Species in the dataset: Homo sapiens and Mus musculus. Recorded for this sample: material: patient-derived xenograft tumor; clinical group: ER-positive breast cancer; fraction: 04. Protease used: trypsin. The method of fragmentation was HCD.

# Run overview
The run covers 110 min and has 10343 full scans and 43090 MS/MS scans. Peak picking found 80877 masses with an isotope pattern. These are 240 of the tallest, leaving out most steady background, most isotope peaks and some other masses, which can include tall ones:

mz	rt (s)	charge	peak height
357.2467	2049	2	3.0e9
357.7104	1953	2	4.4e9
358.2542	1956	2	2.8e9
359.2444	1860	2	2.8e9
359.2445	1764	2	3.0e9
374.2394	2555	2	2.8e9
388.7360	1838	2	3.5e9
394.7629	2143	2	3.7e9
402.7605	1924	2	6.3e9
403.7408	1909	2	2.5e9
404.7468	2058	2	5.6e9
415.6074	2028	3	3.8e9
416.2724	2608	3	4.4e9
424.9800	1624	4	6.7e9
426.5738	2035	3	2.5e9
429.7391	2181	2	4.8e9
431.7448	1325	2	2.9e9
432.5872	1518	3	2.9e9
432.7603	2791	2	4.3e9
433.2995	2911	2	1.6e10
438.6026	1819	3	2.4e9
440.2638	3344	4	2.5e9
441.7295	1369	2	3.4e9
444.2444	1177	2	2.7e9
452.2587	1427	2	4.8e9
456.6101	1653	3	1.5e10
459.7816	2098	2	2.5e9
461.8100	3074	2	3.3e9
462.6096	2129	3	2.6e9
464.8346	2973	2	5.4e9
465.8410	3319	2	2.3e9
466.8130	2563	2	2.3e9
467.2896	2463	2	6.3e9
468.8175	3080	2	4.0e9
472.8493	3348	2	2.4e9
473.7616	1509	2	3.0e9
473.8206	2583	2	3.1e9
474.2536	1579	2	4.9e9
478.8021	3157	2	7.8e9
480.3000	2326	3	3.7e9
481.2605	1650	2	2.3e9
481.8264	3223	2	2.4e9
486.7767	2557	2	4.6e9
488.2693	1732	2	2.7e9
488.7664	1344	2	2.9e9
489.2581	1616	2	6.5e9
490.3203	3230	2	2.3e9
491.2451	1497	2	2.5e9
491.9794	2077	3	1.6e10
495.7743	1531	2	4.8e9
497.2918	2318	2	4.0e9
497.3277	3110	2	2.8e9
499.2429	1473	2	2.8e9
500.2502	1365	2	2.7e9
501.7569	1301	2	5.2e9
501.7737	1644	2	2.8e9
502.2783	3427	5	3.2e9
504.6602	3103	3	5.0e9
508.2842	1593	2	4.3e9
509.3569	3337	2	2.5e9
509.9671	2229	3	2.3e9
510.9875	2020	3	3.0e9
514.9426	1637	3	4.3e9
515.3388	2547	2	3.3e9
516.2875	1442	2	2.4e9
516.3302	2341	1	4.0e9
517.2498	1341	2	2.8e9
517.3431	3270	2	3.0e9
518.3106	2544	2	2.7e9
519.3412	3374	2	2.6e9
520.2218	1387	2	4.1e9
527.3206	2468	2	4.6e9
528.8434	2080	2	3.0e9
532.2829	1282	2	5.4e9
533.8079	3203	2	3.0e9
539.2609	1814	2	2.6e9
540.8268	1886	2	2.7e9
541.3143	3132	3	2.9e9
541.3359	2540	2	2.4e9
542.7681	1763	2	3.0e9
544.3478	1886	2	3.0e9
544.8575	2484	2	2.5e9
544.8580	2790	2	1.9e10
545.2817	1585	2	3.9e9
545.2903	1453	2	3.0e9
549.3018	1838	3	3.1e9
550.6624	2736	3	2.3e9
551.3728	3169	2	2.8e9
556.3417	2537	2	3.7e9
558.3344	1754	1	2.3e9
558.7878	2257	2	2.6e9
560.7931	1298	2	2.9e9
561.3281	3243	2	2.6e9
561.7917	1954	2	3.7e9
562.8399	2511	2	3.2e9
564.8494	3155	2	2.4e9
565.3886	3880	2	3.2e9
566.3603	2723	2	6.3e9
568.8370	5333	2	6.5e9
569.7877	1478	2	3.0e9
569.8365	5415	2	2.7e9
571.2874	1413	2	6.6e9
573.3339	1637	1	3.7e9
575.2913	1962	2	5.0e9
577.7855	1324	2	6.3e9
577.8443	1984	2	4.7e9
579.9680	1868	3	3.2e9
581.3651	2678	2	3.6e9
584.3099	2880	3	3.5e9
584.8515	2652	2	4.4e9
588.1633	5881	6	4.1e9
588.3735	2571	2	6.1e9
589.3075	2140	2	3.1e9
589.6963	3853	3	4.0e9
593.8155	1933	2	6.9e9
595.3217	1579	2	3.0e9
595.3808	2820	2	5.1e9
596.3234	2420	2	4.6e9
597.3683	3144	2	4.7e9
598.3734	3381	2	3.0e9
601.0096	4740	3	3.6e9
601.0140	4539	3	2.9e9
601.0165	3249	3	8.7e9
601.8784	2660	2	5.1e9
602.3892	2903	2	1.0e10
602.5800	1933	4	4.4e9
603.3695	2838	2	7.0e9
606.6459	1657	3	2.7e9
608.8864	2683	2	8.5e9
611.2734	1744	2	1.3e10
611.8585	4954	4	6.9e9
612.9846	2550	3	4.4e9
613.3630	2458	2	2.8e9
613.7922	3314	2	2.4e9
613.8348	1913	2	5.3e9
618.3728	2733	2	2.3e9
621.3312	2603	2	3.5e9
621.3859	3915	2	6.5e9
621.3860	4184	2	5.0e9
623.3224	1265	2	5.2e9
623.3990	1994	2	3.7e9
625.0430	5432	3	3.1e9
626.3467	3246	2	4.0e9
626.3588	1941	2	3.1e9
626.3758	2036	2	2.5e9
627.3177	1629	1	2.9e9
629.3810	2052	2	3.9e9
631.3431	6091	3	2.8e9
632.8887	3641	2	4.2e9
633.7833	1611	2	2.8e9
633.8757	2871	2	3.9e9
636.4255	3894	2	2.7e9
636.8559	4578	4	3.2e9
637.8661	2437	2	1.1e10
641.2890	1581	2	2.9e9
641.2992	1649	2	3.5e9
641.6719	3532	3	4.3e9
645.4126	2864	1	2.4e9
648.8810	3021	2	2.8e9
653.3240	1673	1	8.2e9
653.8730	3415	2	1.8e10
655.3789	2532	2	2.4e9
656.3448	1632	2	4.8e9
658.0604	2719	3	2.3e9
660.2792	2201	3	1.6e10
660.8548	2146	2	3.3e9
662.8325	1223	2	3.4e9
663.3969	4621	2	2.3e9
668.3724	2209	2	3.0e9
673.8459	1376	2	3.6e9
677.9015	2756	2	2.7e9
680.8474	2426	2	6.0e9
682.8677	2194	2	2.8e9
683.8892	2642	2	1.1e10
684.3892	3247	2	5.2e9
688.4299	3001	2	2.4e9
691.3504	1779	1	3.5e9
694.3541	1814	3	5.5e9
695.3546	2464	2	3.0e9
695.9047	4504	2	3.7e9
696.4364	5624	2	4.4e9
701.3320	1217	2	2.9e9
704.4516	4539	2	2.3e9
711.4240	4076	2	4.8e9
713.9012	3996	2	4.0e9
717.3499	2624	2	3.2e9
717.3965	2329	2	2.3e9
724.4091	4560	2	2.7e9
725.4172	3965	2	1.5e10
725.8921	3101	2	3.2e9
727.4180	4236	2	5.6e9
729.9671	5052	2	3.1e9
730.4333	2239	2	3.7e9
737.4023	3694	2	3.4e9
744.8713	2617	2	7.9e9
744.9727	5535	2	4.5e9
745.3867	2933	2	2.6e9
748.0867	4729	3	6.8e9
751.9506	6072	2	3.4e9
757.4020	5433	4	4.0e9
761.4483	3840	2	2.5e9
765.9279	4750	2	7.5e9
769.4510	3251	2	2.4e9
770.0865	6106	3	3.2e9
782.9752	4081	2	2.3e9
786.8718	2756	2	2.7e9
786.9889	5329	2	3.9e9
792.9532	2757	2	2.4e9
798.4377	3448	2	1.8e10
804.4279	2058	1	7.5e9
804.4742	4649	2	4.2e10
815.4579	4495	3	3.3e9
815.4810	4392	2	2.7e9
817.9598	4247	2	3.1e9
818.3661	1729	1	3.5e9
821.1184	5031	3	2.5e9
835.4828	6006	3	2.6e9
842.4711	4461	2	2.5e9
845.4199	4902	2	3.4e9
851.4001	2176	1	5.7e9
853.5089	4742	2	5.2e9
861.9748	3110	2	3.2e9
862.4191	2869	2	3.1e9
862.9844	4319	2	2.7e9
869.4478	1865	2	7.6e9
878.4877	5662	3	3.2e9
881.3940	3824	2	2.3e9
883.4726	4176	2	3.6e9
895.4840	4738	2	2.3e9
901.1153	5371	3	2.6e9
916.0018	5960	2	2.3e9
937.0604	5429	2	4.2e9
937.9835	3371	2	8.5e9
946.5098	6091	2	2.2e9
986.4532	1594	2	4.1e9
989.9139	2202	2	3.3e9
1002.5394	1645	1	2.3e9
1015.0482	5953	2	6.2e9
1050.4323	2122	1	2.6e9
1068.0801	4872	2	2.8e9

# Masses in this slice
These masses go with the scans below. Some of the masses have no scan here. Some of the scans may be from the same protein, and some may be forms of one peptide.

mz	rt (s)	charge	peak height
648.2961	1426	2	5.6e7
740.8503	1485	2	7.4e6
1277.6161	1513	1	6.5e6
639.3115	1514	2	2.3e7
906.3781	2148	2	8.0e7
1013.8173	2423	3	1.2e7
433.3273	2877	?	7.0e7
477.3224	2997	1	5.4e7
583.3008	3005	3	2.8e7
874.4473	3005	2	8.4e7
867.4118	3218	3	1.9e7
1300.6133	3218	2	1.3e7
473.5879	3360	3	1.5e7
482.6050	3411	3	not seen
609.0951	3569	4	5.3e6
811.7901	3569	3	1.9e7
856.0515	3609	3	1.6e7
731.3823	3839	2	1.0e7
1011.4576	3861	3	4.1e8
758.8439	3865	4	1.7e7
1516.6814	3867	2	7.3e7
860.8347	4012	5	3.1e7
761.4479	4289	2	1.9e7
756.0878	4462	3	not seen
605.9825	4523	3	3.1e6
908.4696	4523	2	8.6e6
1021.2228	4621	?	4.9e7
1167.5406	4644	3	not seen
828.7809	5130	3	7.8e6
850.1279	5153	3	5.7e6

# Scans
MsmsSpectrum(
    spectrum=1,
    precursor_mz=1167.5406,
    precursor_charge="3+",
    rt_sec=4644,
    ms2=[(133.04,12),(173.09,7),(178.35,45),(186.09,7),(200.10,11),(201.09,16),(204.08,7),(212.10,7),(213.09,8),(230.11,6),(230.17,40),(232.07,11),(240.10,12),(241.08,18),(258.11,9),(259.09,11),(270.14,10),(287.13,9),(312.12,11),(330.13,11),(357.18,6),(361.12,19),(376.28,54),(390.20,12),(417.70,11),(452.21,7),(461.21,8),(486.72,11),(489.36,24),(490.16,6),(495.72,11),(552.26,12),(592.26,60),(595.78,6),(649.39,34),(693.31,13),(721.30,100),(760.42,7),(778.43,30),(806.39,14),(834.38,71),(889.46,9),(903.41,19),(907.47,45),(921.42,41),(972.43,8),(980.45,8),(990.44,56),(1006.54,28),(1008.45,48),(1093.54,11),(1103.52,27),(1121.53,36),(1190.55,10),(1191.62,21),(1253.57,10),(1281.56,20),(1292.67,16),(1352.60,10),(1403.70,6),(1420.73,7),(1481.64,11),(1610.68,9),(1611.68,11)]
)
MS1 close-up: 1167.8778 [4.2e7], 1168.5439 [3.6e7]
Annotated peaks:
376.28: y1
489.36: y2
649.39: y3
778.43: y4
907.47: y5
1006.54: y6
1191.62: y8
1292.67: y9
1420.73: y10
1190.55: y19^2
390.20: b1
592.26: b3
721.30: b4
834.38: b5
921.42: b6
1008.45: b7
1121.53: b8
1281.56: b9
1352.60: b10
1481.64: b11
1610.68: b12
760.42: y4-H2O
889.46: y5-H2O
1403.70: y10-NH3
903.41: b6-H2O
990.44: b7-H2O
1103.52: b8-H2O
693.31: a4
806.39: a5
980.45: a7
1093.54: a8
1253.57: a9
173.09: internal-AE-CO
186.09: internal-GQ
200.10: internal-AQ
201.09: internal-AE
204.08: internal-C[+57.0215]A-CO
212.10: internal-QT-H2O
230.11: internal-QT
232.07: internal-C[+57.0215]A
240.10: internal-QE-H2O
241.08: internal-EE-H2O
258.11: internal-QE
259.09: internal-EE
287.13: internal-QTG
312.12: internal-AEE-H2O
330.13: internal-AEE
357.18: internal-QVE
361.12: internal-C[+57.0215]AE
490.16: internal-C[+57.0215]AEE
133.04: imm C(cam)
230.17: whole tag
1611.68: b12 iso1
Proposed peptides:
* [+229.1629]-C[+57.0215]SDEISSLC[+57.0215]AEEAAAQEQTGQVEEC[+57.0215]LK[+229.1629] (high, 99%)

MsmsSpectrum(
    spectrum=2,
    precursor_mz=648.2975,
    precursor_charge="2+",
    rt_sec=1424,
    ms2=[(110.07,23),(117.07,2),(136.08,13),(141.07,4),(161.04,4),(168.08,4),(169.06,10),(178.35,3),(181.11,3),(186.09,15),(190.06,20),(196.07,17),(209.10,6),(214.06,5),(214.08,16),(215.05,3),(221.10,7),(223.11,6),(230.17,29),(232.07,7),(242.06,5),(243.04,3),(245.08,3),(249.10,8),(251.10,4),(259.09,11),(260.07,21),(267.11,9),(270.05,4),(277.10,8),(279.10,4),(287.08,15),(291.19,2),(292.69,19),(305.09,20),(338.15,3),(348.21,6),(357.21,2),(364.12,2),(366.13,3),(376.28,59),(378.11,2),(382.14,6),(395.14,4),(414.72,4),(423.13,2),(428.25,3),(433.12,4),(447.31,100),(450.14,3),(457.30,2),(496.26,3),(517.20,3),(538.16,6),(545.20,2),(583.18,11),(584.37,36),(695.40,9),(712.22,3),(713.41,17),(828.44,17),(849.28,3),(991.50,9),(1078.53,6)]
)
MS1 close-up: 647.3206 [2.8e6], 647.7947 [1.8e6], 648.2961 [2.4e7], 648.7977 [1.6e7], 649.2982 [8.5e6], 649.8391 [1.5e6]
Annotated peaks: no ion series assigned
Proposed peptides: unassigned

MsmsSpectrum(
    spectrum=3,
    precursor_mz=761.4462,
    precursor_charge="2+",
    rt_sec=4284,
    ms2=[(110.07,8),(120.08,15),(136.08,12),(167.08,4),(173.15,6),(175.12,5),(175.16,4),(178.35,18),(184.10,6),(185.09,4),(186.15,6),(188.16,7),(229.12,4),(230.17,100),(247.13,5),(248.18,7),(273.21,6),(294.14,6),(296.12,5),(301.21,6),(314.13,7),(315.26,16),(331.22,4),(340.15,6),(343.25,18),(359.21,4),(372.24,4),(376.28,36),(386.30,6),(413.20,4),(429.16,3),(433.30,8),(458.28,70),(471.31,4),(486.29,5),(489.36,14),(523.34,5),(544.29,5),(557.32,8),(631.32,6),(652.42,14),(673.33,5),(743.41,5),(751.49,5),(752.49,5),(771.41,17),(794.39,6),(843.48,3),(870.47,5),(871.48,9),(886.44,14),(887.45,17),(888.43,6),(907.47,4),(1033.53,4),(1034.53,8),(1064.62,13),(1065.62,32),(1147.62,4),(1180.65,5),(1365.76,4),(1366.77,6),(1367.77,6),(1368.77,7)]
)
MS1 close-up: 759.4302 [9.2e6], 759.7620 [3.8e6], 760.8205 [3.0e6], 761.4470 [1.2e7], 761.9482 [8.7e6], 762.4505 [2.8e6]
Annotated peaks:
376.28: y1
489.36: y2
652.42: y3
751.49: y4
1064.62: y7
343.25: b1
458.28: b2
771.41: b5
870.47: b6
1033.53: b7
315.26: a1
743.41: a5
296.12: internal-PSE-H2O
314.13: internal-PSE
413.20: internal-PSEV
429.16: internal-DPSE
136.08: imm Y
230.17: whole tag
Proposed peptides:
* [+229.1629]-LDPSEVYLK[+229.1629] (high, 99%)

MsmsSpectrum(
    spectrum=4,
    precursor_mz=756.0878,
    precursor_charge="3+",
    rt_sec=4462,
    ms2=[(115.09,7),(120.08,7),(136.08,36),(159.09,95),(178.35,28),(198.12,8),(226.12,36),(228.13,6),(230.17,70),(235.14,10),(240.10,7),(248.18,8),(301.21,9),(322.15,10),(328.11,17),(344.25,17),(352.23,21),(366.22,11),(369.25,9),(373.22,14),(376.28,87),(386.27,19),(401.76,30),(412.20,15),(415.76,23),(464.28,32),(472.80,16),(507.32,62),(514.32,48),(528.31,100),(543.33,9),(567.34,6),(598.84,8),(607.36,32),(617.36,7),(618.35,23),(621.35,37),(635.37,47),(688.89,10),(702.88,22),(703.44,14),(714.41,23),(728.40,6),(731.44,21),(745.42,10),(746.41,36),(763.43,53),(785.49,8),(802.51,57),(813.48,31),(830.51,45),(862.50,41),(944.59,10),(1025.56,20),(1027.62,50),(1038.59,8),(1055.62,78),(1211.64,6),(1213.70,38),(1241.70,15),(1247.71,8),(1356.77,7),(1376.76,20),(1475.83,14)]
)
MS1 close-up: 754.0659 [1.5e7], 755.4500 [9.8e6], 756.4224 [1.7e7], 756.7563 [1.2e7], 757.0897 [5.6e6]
Annotated peaks:
376.28: y1
507.32: y2
635.37: y3
763.43: y4
862.50: y5
1025.56: y6
1211.64: y7
386.27: b1
731.44: b4
366.22: b4^2
830.51: b5
415.76: b5^2
464.28: b6^2
1055.62: b7
528.31: b7^2
1241.70: b8
621.35: b8^2
702.88: b9^2
617.36: y3-H2O
618.35: y3-NH3
745.42: y4-H2O
746.41: y4-NH3
567.34: b3-NH3
714.41: b4-NH3
813.48: b5-NH3
1038.59: b7-NH3
703.44: a4
802.51: a5
1027.62: a7
1213.70: a8
198.12: internal-PQ-CO
226.12: internal-PQ
228.13: internal-VQ
412.20: internal-PQW
120.08: imm F
136.08: imm Y
159.09: imm W
230.17: whole tag
Proposed peptides:
* [+229.1629]-RPTFVPQWYVQQMK[+229.1629] (high, 99%)

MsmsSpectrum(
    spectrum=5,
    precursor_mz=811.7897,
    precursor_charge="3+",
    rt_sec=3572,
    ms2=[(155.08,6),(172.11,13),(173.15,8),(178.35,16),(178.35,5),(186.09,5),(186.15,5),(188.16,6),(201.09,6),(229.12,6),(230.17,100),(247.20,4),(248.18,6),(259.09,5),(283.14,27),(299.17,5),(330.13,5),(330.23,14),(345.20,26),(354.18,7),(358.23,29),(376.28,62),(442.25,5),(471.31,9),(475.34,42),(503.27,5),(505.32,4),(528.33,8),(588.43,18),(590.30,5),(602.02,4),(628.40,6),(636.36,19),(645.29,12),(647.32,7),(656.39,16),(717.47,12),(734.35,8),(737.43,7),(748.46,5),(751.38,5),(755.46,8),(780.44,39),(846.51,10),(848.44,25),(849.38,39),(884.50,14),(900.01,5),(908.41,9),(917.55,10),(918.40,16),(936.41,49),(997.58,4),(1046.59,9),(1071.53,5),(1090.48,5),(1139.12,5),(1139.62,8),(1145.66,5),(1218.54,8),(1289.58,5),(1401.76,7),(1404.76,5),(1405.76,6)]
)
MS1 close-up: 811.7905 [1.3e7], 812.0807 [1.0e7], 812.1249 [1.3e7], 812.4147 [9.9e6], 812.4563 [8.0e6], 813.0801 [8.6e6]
Annotated peaks:
376.28: y1
505.32: y2
636.36: y3
751.38: y4
848.44: y5
358.23: b1
471.31: b2
528.33: b3
656.39: b4
755.46: b5
884.50: b6
997.58: b7
734.35: y4-NH3
330.23: a1
628.40: a4
299.17: internal-LGQ
230.17: whole tag
Proposed peptides:
* [+229.1629]-QLGQVEIGSSK[+229.1629]PDMEK[+229.1629] (high, 99%)

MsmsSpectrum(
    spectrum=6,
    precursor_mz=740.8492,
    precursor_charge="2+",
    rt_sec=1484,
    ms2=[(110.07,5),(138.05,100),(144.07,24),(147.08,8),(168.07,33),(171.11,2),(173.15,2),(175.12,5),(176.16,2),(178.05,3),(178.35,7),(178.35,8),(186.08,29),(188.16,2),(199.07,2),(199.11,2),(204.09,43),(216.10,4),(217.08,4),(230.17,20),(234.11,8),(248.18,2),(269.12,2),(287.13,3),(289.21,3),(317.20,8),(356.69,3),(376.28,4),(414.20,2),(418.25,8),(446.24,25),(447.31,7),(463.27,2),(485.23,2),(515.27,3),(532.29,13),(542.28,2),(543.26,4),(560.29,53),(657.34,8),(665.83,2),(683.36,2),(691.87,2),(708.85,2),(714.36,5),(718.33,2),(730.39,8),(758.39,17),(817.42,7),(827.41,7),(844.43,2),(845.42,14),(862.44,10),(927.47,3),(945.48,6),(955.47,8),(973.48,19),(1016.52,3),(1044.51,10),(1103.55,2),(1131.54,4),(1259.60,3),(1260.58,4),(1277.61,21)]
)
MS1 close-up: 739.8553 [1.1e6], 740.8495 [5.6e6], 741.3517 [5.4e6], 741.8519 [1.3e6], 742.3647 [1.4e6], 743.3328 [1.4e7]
Annotated peaks:
147.08: y1
234.11: y2
718.33: y7
317.20: b1
446.24: b2
560.29: b3
657.34: b4
758.39: b5
845.42: b6
973.48: b7
1044.51: b8
1131.54: b9
216.10: y2-H2O
217.08: y2-NH3
287.13: y3-H2O
542.28: b3-H2O
543.26: b3-NH3
827.41: b6-H2O
955.47: b7-H2O
289.21: a1
418.25: a2
532.29: a3
730.39: a5
817.42: a6
945.48: a7
1016.52: a8
1103.55: a9
138.05: HexNAc fragment
144.07: HexNAc fragment
168.07: HexNAc-2H2O
186.08: HexNAc-H2O
204.09: HexNAc
1277.61: Y0
171.11: internal-PT-CO
199.11: internal-PT
414.20: internal-PTSQ
485.23: internal-PTSQA
230.17: whole tag
Proposed peptides:
* [+229.1629]-SENPTSQASQ + O-linked sugar of composition HexNAc1 (+203.079 Da) (site open) (fairly high, 90%)

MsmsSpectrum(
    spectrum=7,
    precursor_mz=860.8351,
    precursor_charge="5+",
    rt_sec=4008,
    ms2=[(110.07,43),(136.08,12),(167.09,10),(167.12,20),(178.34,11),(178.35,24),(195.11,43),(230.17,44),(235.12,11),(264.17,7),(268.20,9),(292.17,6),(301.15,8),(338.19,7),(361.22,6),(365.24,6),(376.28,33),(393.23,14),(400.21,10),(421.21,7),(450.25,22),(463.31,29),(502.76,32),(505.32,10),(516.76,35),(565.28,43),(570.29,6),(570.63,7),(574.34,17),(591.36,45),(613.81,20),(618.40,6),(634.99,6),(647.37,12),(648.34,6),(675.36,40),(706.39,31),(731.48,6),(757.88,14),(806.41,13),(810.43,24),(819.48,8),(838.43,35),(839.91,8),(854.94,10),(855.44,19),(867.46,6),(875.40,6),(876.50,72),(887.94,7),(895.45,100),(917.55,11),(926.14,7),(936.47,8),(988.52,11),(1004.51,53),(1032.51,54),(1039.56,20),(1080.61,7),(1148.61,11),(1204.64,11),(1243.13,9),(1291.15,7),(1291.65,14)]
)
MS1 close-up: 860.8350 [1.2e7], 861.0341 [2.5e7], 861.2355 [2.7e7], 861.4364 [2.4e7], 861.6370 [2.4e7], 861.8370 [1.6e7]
Annotated peaks: no ion series assigned
Proposed peptides: not identified

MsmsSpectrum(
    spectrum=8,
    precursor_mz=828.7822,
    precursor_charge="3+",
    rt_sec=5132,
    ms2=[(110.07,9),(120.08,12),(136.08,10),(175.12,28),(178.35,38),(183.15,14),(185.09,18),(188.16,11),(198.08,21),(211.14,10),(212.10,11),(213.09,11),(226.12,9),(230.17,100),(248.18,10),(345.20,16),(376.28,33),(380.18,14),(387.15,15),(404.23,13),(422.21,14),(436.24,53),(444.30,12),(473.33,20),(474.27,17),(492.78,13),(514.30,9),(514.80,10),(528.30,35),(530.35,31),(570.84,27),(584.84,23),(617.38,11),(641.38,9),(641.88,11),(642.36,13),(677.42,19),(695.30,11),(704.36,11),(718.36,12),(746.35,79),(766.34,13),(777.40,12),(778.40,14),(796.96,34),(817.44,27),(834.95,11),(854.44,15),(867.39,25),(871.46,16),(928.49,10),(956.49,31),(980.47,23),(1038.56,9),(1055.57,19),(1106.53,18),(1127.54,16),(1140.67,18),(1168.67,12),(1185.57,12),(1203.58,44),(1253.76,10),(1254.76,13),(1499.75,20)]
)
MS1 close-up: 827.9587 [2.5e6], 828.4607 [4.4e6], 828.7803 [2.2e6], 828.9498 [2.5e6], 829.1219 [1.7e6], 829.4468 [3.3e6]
Annotated peaks:
175.12: y1
474.27: y4
704.36: y6
817.44: y7
1106.53: y10
1203.58: y11
871.46: b5
436.24: b5^2
492.78: b6^2
528.30: b7^2
1168.67: b8
584.84: b8^2
641.38: b9^2
1185.57: y11-H2O
642.36: b3-NH3
854.44: b5-NH3
1038.56: b7-NH3
1140.67: a8
387.15: internal-PSSD
230.17: whole tag
641.88: b9^2 iso1
Proposed peptides:
* [+229.1629]-C[+57.0215]LRPDLAILPSSDLTEIGER (high, 99%)

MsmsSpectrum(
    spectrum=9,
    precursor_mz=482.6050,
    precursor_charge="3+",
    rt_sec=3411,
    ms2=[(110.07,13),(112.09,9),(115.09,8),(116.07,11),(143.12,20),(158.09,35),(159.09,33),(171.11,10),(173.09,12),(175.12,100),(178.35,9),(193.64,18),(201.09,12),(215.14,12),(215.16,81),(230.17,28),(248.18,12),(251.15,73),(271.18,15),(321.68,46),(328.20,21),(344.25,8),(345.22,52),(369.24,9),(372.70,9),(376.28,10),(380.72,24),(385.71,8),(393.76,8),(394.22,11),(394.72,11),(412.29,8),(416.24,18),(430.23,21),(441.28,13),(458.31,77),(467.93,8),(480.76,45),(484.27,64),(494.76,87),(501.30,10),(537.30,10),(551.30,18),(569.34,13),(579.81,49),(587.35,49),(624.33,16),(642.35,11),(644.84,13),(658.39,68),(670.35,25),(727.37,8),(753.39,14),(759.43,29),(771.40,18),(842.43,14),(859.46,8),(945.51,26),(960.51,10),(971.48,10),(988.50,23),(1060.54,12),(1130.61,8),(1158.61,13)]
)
Annotated peaks:
175.12: y1
345.22: y3
458.31: y4
587.35: y5
658.39: y6
759.43: y7
945.51: y8
1060.54: y9
193.64: b1^2
501.30: b2
251.15: b2^2
394.72: b4^2
859.46: b5
430.23: b5^2
988.50: b6
494.76: b6^2
551.30: b7^2
1158.61: b8
579.81: b8^2
158.09: y1-NH3
271.18: y2-NH3
328.20: y3-NH3
441.28: y4-NH3
569.34: y5-H2O
484.27: b2-NH3
670.35: b3-NH3
771.40: b4-NH3
385.71: b4-H2O^2
842.43: b5-NH3
971.48: b6-NH3
960.51: a6
1130.61: a8
143.12: internal-LG-CO
171.11: internal-LG
173.09: internal-TA
201.09: internal-AE
112.09: imm R-NH3
159.09: imm W
230.17: whole tag
Proposed peptides:
* [+229.1629]-RDWTAELGIR (high, 99%)

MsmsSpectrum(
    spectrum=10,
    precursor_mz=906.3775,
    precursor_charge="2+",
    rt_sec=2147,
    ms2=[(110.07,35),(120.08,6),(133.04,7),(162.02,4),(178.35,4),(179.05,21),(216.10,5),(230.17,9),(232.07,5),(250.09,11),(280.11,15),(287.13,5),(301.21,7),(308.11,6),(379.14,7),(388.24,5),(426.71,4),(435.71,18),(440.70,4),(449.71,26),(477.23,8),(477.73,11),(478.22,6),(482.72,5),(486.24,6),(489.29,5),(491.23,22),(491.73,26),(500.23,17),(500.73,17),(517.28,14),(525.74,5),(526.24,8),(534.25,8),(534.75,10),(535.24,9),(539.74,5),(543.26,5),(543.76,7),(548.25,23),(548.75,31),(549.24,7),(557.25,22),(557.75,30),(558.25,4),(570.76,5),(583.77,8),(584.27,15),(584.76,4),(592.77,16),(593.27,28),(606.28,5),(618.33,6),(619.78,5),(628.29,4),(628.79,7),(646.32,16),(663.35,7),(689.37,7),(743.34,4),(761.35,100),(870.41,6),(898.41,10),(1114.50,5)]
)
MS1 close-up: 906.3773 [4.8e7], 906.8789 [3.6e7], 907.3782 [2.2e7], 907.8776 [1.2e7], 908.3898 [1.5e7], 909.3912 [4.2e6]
Annotated peaks:
179.05: y1
250.09: y2
301.21: b1
388.24: b2
517.28: b3
646.32: b4
761.35: b5
898.41: b6
500.23: b7^2
557.25: b8^2
592.77: b9^2
628.29: b10^2
232.07: y2-H2O
379.14: y3-H2O
743.34: b5-H2O
491.23: b7-H2O^2
548.25: b8-H2O^2
583.77: b9-H2O^2
619.78: b10-NH3^2
489.29: a3
618.33: a4
870.41: a6
216.10: internal-TN
280.11: internal-C[+57.0215]F-CO
287.13: internal-TNA
308.11: internal-C[+57.0215]F
110.07: imm H
120.08: imm F
133.04: imm C(cam)
230.17: whole tag
491.73: b7-H2O^2 iso1
500.73: b7^2 iso1
548.75: b8-H2O^2 iso1
557.75: b8^2 iso1
Proposed peptides:
* [+229.1629]-ASEEDHTNAAC[+57.0215]FAC[+57.0215] (high, 99%)

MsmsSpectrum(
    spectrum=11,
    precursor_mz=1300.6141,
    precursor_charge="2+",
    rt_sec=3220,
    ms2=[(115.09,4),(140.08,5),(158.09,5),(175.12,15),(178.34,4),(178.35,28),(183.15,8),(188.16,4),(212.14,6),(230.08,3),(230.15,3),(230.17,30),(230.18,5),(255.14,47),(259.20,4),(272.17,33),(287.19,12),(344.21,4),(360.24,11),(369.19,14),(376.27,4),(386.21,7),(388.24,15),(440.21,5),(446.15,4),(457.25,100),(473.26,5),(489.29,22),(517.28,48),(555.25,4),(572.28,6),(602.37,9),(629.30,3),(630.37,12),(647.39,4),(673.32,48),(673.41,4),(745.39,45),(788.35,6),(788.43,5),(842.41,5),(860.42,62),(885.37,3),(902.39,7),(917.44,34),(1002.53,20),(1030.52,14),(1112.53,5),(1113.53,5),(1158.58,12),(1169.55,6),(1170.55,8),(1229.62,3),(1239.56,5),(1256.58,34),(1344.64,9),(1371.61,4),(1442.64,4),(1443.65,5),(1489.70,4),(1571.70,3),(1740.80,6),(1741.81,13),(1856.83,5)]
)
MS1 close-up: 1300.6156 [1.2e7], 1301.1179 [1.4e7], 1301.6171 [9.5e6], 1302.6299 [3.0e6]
Annotated peaks:
175.12: y1
272.17: y2
386.21: y3
457.25: y4
572.28: y5
673.32: y6
788.35: y7
902.39: y8
1112.53: y10
1169.55: y11
1256.58: y12
1371.61: y13
1442.64: y14
1740.80: y17
287.19: b1
388.24: b2
517.28: b3
630.37: b4
745.39: b5
860.42: b6
917.44: b7
1030.52: b8
1158.58: b9
1229.62: b10
1344.64: b11
158.09: y1-NH3
255.14: y2-NH3
369.19: y3-NH3
555.25: y5-NH3
885.37: y8-NH3
1239.56: y12-NH3
259.20: a1
360.24: a2
489.29: a3
602.37: a4
1002.53: a8
230.08: internal-ND
440.21: internal-PIND
446.15: internal-NDTD
230.17: whole tag
1113.53: y10 iso1
1170.55: y11 iso1
1443.65: y14 iso1
1741.81: y17 iso1
Proposed peptides:
* [+229.1629]-GTELDDGIQADSGPINDTDANPR (high, 99%)

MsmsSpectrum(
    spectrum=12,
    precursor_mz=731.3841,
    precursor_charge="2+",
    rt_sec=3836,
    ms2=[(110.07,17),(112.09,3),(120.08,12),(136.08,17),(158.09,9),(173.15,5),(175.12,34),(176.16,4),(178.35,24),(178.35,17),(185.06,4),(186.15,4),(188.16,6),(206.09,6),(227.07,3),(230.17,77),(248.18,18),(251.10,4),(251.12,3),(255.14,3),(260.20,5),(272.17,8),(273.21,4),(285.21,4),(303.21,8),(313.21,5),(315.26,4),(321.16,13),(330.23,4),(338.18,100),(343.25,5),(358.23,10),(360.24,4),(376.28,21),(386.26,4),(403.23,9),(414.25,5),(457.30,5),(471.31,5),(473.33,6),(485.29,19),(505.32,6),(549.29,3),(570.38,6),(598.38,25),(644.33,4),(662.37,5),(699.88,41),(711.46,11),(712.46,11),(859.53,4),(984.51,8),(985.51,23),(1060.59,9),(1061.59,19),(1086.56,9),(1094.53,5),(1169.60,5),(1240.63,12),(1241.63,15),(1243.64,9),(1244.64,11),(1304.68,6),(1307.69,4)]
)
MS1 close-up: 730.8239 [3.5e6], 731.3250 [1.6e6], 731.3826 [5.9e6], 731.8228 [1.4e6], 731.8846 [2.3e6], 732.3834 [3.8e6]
Annotated peaks:
175.12: y1
338.18: y2
984.51: y8
549.29: b3
662.37: b4
158.09: y1-NH3
321.16: y2-NH3
414.25: b2-CH4SO
485.29: b3-CH4SO
598.38: b4-CH4SO
711.46: b5-CH4SO
1060.59: b8-CH4SO
112.09: imm R-NH3
120.08: imm F
136.08: imm Y
230.17: whole tag
Proposed peptides:
* [+229.1629]-M[+15.9949]TAIIFSDYR (high, 99%)

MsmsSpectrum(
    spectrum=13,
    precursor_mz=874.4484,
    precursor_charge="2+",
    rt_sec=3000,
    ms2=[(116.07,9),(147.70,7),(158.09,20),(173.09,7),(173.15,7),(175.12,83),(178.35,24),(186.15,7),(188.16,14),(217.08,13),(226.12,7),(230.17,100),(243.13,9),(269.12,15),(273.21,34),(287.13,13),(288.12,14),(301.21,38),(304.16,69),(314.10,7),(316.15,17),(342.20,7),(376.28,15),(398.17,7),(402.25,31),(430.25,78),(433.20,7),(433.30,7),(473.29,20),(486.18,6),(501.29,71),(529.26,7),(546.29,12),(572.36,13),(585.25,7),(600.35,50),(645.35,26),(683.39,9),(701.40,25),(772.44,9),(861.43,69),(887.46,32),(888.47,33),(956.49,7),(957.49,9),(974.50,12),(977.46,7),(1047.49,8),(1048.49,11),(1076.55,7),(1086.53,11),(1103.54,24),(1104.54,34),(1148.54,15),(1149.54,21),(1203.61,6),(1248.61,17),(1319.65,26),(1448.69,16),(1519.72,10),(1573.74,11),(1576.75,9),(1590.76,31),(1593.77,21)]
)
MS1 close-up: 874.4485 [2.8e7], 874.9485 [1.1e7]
Annotated peaks:
175.12: y1
304.16: y2
433.20: y3
546.29: y4
645.35: y5
861.43: y7
1047.49: y9
1148.54: y10
301.21: b1
430.25: b2
501.29: b3
600.35: b4
701.40: b5
772.44: b6
887.46: b7
974.50: b8
1103.54: b9
158.09: y1-NH3
287.13: y2-NH3
529.26: y4-NH3
683.39: b5-H2O
956.49: b8-H2O
273.21: a1
402.25: a2
473.29: a3
572.36: a4
173.09: internal-TA
217.08: internal-SE
243.13: internal-LE
288.12: internal-TAD
316.15: internal-SEV
342.20: internal-EVL
230.17: whole tag
888.47: b7 iso1
Proposed peptides:
* [+229.1629]-AEAVTADSEVLEER (high, 99%)

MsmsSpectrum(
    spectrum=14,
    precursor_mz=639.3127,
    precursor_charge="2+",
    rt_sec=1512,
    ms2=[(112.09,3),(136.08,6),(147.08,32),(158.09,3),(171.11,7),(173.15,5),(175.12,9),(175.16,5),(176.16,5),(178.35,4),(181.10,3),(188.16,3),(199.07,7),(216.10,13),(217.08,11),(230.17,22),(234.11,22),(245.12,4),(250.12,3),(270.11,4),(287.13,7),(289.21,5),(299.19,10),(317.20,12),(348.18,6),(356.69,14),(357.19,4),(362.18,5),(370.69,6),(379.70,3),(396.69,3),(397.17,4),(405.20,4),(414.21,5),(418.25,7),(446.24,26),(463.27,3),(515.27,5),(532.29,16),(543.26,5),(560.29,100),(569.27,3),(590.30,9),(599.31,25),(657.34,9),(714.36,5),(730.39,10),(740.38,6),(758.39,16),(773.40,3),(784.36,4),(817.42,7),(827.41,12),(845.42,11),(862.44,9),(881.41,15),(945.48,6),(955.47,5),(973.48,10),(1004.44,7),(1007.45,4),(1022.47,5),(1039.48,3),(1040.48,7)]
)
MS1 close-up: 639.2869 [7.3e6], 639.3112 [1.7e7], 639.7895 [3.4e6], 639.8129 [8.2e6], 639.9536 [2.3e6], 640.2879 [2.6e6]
Annotated peaks:
147.08: y1
234.11: y2
317.20: b1
446.24: b2
560.29: b3
657.34: b4
758.39: b5
845.42: b6
973.48: b7
216.10: y2-H2O
217.08: y2-NH3
287.13: y3-H2O
543.26: b3-NH3
740.38: b5-H2O
827.41: b6-H2O
955.47: b7-H2O
289.21: a1
418.25: a2
532.29: a3
730.39: a5
817.42: a6
945.48: a7
230.17: whole tag
Proposed peptides:
* [+229.1629]-SENPTSQASQ (high, 99%)

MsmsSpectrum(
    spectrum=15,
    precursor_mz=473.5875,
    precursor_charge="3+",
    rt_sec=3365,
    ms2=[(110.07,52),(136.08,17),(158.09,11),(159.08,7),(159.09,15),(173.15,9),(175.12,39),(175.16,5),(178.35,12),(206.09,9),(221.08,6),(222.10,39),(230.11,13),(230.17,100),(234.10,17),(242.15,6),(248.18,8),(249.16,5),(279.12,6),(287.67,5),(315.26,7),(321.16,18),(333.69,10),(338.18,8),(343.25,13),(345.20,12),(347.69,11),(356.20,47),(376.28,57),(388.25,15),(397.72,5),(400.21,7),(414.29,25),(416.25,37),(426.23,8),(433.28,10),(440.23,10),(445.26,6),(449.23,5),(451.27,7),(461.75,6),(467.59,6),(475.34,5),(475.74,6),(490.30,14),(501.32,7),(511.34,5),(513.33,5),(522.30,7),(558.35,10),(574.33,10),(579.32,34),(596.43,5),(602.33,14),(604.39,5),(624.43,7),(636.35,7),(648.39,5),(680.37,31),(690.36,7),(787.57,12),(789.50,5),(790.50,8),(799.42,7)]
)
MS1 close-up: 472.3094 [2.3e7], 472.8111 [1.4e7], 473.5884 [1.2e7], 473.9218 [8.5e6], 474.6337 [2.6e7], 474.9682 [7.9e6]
Annotated peaks:
175.12: y1
338.18: y2
451.27: y3
522.30: y4
579.32: y5
680.37: y6
416.25: b1
602.33: b2
449.23: b5^2
158.09: y1-NH3
321.16: y2-NH3
799.42: y7-H2O
400.21: y7-H2O^2
440.23: b5-H2O^2
475.74: b6-H2O^2
388.25: a1
574.33: a2
467.59: precursor-H2O^3
230.11: internal-TGA
242.15: internal-GAL
110.07: imm H
136.08: imm Y
159.09: imm W
230.17: whole tag
Proposed peptides:
* [+229.1629]-WWHTGALYR (high, 99%)

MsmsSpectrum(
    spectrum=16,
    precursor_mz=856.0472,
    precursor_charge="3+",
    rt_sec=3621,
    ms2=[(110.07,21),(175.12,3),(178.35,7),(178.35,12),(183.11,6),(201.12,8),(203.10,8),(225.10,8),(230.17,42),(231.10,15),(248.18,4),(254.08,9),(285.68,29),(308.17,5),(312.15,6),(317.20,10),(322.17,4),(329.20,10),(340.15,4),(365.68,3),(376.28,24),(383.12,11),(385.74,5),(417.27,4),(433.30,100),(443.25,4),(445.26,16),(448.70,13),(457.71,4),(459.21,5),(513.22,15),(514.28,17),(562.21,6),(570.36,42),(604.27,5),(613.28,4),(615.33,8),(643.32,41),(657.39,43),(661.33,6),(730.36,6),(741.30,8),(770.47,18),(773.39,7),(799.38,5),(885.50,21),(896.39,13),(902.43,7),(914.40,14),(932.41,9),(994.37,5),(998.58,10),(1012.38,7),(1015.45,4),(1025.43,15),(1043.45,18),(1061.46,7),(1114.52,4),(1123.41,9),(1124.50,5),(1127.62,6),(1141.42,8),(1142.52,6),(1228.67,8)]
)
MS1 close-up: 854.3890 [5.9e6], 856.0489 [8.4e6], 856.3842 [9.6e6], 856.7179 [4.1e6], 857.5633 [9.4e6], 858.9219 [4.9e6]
Annotated peaks: no ion series assigned
Proposed peptides: no reliable match

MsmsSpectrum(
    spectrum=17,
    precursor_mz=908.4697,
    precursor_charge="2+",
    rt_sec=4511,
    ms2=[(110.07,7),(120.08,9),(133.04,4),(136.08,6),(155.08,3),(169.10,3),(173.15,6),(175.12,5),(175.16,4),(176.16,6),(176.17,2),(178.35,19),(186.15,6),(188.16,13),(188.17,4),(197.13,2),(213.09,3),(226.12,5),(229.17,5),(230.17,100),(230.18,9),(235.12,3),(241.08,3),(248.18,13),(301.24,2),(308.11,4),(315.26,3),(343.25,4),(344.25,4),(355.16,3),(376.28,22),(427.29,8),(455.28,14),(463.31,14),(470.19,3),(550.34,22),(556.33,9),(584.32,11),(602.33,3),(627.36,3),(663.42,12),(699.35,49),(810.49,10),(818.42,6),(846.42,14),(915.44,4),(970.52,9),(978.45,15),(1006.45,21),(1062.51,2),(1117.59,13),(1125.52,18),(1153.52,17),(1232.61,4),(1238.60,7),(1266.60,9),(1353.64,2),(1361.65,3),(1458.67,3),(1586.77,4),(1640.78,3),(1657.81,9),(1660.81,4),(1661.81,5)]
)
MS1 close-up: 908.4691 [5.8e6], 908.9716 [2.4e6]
Annotated peaks:
376.28: y1
463.31: y2
550.34: y3
663.42: y4
810.49: y5
970.52: y6
1117.59: y7
1232.61: y8
1361.65: y9
455.28: b2
584.32: b3
699.35: b4
846.42: b5
1006.45: b6
1153.52: b7
1266.60: b8
1353.64: b9
427.29: a2
556.33: a3
818.42: a5
978.45: a6
1125.52: a7
1238.60: a8
308.11: internal-FC[+57.0215]
120.08: imm F
133.04: imm C(cam)
230.17: whole tag
Proposed peptides:
* [+229.1629]-PQEDFC[+57.0215]FLSSK[+229.1629] (high, 99%)

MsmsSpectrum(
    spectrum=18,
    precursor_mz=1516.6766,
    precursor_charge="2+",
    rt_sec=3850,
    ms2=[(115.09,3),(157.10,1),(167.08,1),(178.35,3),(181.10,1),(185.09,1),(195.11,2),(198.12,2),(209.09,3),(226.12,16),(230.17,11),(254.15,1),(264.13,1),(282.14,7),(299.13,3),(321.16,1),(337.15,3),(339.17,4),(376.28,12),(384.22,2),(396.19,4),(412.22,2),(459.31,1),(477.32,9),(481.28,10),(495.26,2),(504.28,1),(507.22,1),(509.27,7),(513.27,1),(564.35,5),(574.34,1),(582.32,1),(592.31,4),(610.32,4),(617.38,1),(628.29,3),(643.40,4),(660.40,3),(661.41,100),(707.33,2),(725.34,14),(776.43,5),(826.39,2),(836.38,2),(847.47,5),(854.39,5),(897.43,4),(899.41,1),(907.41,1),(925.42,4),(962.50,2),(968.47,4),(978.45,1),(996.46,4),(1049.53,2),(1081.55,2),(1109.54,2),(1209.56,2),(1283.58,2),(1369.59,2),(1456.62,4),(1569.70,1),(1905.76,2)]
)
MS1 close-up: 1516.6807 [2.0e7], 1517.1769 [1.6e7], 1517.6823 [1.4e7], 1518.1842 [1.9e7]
Annotated peaks:
376.28: y1
477.32: y2
564.35: y3
661.41: y4
776.43: y5
847.47: y6
962.50: y7
1049.53: y8
1209.56: y9
1369.59: y10
1456.62: y11
1569.70: y12
459.31: y2-H2O
643.40: y4-H2O
157.10: internal-PS-CO
167.08: internal-PS-H2O
185.09: internal-PS
195.11: internal-PP
198.12: internal-PQ-CO
226.12: internal-PQ
264.13: internal-PPS-H2O
282.14: internal-PPS
299.13: internal-PSGG
339.17: internal-PPSG
396.19: internal-PPSGG
412.22: internal-PSGGL
509.27: internal-PPSGGL
513.27: internal-PSGGLT
230.17: whole tag
Proposed peptides:
* [+42.0106]-AEPQPPSGGLTDEAALSC[+57.0215]C[+57.0215]SDADPSTK[+229.1629] (fairly high, 90%)

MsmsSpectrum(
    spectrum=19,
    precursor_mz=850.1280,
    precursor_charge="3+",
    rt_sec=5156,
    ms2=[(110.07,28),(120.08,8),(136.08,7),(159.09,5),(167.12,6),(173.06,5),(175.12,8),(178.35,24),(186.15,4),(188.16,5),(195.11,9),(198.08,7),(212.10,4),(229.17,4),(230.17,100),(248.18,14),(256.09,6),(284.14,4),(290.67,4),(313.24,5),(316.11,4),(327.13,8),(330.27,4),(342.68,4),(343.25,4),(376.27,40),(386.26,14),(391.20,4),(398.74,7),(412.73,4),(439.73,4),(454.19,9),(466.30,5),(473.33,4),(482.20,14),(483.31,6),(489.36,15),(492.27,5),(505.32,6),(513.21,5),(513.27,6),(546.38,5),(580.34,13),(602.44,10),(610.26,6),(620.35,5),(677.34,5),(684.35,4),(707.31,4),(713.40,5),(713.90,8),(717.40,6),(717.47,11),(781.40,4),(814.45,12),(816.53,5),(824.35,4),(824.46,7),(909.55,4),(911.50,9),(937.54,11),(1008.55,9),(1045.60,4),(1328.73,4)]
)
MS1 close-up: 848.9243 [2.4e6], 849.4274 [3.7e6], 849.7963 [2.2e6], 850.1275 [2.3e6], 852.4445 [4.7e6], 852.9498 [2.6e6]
Annotated peaks:
175.12: y1
684.35: y6
342.68: y6^2
781.40: y7
391.20: y7^2
439.73: y8^2
466.30: b2
580.34: b3
290.67: b3^2
824.46: b5
412.73: b5^2
937.54: b6
620.35: y6-CH4SO
717.40: y7-CH4SO
814.45: y8-CH4SO
911.50: y9-CH4SO
1008.55: y10-CH4SO
909.55: a6
110.07: imm H
120.08: imm F
230.17: whole tag
Proposed peptides:
* [+229.1629]-VHNPFLPTPMLPPPPPPPM[+15.9949]AR (fairly high, 90%)

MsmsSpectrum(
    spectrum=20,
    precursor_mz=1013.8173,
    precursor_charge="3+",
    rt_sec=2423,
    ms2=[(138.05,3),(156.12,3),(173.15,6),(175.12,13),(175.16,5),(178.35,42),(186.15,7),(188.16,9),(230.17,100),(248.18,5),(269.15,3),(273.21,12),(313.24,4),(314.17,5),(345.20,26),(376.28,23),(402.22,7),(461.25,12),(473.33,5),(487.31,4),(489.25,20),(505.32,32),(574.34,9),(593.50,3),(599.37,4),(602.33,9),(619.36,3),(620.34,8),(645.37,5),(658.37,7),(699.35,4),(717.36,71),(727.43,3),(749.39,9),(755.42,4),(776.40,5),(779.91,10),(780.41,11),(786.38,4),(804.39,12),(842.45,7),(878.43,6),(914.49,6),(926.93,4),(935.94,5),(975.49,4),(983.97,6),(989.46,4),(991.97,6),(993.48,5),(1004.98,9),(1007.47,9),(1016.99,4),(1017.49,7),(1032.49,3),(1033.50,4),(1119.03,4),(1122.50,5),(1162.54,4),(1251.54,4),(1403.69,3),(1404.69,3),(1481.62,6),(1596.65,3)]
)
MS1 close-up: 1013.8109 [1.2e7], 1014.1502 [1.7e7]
Annotated peaks:
376.28: y1
505.32: y2
620.34: y3
749.39: y4
878.43: y5
1007.47: y6
1122.50: y7
1251.54: y8
1481.62: y10
1596.65: y11
345.20: b1
402.22: b2
489.25: b3
602.33: b4
717.36: b5
804.39: b6
658.37: b9^2
779.91: b11^2
1016.99: b15^2
487.31: y2-H2O
989.46: y6-H2O
1032.49: y13-H2O^2
699.35: b5-H2O
786.38: b6-H2O
461.25: a3
574.34: a4
776.40: a6
599.37: internal-SPGK[+229.1629]
755.42: internal-PGK[+229.1629]QD
230.17: whole tag
780.41: b11^2 iso1
1017.49: b15^2 iso1
Proposed peptides:
* [+229.1629]-N[+0.9840]GSLDSPGK[+229.1629]QDTEEDEEEDEK[+229.1629] (high, 99%)

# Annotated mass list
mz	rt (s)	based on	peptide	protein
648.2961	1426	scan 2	not assigned	-
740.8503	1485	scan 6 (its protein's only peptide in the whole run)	[+229.1629]-SENPTSQASQ and O-linked sugar of composition HexNAc1 (+203.079 Da), position not fixed by the fragments	LDB1 (rests on one peptide)
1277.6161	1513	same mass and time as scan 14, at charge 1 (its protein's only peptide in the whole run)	[+229.1629]-SENPTSQASQ	LDB1 (rests on one peptide)
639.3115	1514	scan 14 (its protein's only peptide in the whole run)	[+229.1629]-SENPTSQASQ	LDB1 (rests on one peptide)
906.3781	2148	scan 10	[+229.1629]-ASEEDHTNAAC[+57.0215]FAC[+57.0215]	CASP7
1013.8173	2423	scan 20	[+229.1629]-N[+0.9840]GSLDSPGK[+229.1629]QDTEEDEEEDEK[+229.1629]	NUDC
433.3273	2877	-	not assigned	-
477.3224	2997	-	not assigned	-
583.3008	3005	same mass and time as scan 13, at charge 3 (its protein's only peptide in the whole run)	[+229.1629]-AEAVTADSEVLEER	TIMMDC1 (rests on one peptide)
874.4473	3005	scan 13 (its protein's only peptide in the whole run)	[+229.1629]-AEAVTADSEVLEER	TIMMDC1 (rests on one peptide)
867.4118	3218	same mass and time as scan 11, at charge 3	[+229.1629]-GTELDDGIQADSGPINDTDANPR	CASP7
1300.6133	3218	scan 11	[+229.1629]-GTELDDGIQADSGPINDTDANPR	CASP7
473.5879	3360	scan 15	[+229.1629]-WWHTGALYR	SLC3A2
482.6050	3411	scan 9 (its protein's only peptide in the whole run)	[+229.1629]-RDWTAELGIR	UBE2S (rests on one peptide)
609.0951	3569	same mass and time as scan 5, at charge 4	[+229.1629]-QLGQVEIGSSK[+229.1629]PDMEK[+229.1629]	MAGI3
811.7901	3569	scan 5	[+229.1629]-QLGQVEIGSSK[+229.1629]PDMEK[+229.1629]	MAGI3
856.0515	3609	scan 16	not assigned	-
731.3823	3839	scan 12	[+229.1629]-M[+15.9949]TAIIFSDYR	GLG1
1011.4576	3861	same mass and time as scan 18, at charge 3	[+42.0106]-AEPQPPSGGLTDEAALSC[+57.0215]C[+57.0215]SDADPSTK[+229.1629]	GLO1
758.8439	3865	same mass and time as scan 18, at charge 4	[+42.0106]-AEPQPPSGGLTDEAALSC[+57.0215]C[+57.0215]SDADPSTK[+229.1629]	GLO1
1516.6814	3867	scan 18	[+42.0106]-AEPQPPSGGLTDEAALSC[+57.0215]C[+57.0215]SDADPSTK[+229.1629]	GLO1
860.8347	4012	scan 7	not assigned	-
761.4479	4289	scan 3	[+229.1629]-LDPSEVYLK[+229.1629]	MAGI3
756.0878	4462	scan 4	[+229.1629]-RPTFVPQWYVQQMK[+229.1629]	ZC3HAV1
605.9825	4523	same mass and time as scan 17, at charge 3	[+229.1629]-PQEDFC[+57.0215]FLSSK[+229.1629]	ZC3HAV1
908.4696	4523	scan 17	[+229.1629]-PQEDFC[+57.0215]FLSSK[+229.1629]	ZC3HAV1
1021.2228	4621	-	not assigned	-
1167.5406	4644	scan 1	[+229.1629]-C[+57.0215]SDEISSLC[+57.0215]AEEAAAQEQTGQVEEC[+57.0215]LK[+229.1629]	GLG1
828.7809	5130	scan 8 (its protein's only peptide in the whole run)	[+229.1629]-C[+57.0215]LRPDLAILPSSDLTEIGER	ABCC5 (rests on one peptide)
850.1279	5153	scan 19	[+229.1629]-VHNPFLPTPMLPPPPPPPM[+15.9949]AR	NFIA

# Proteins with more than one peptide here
- Scans 1 and 12: 2 peptides of Golgi apparatus protein 1 (GLG1, Q92896, Homo sapiens). These scans cover residues 223-232 and 1009-1035 of its 1179 residues.
- Scans 3 and 5: 2 peptides of Membrane-associated guanylate kinase, WW and PDZ domain-containing protein 3 (MAGI3, Q5TCQ9, Homo sapiens). These scans cover residues 379-394 and 702-710 of its 1481 residues.
- Scans 4 and 17: 2 peptides of Zinc finger CCCH-type antiviral protein 1 (ZC3HAV1, Q7Z2W4, Homo sapiens). These scans cover residues 682-695 and 716-726 of its 902 residues.
- Scans 10 and 11: 2 peptides of Caspase-7 (CASP7, P55210, Homo sapiens). These scans cover residues 126-139 and 188-210 of its 303 residues.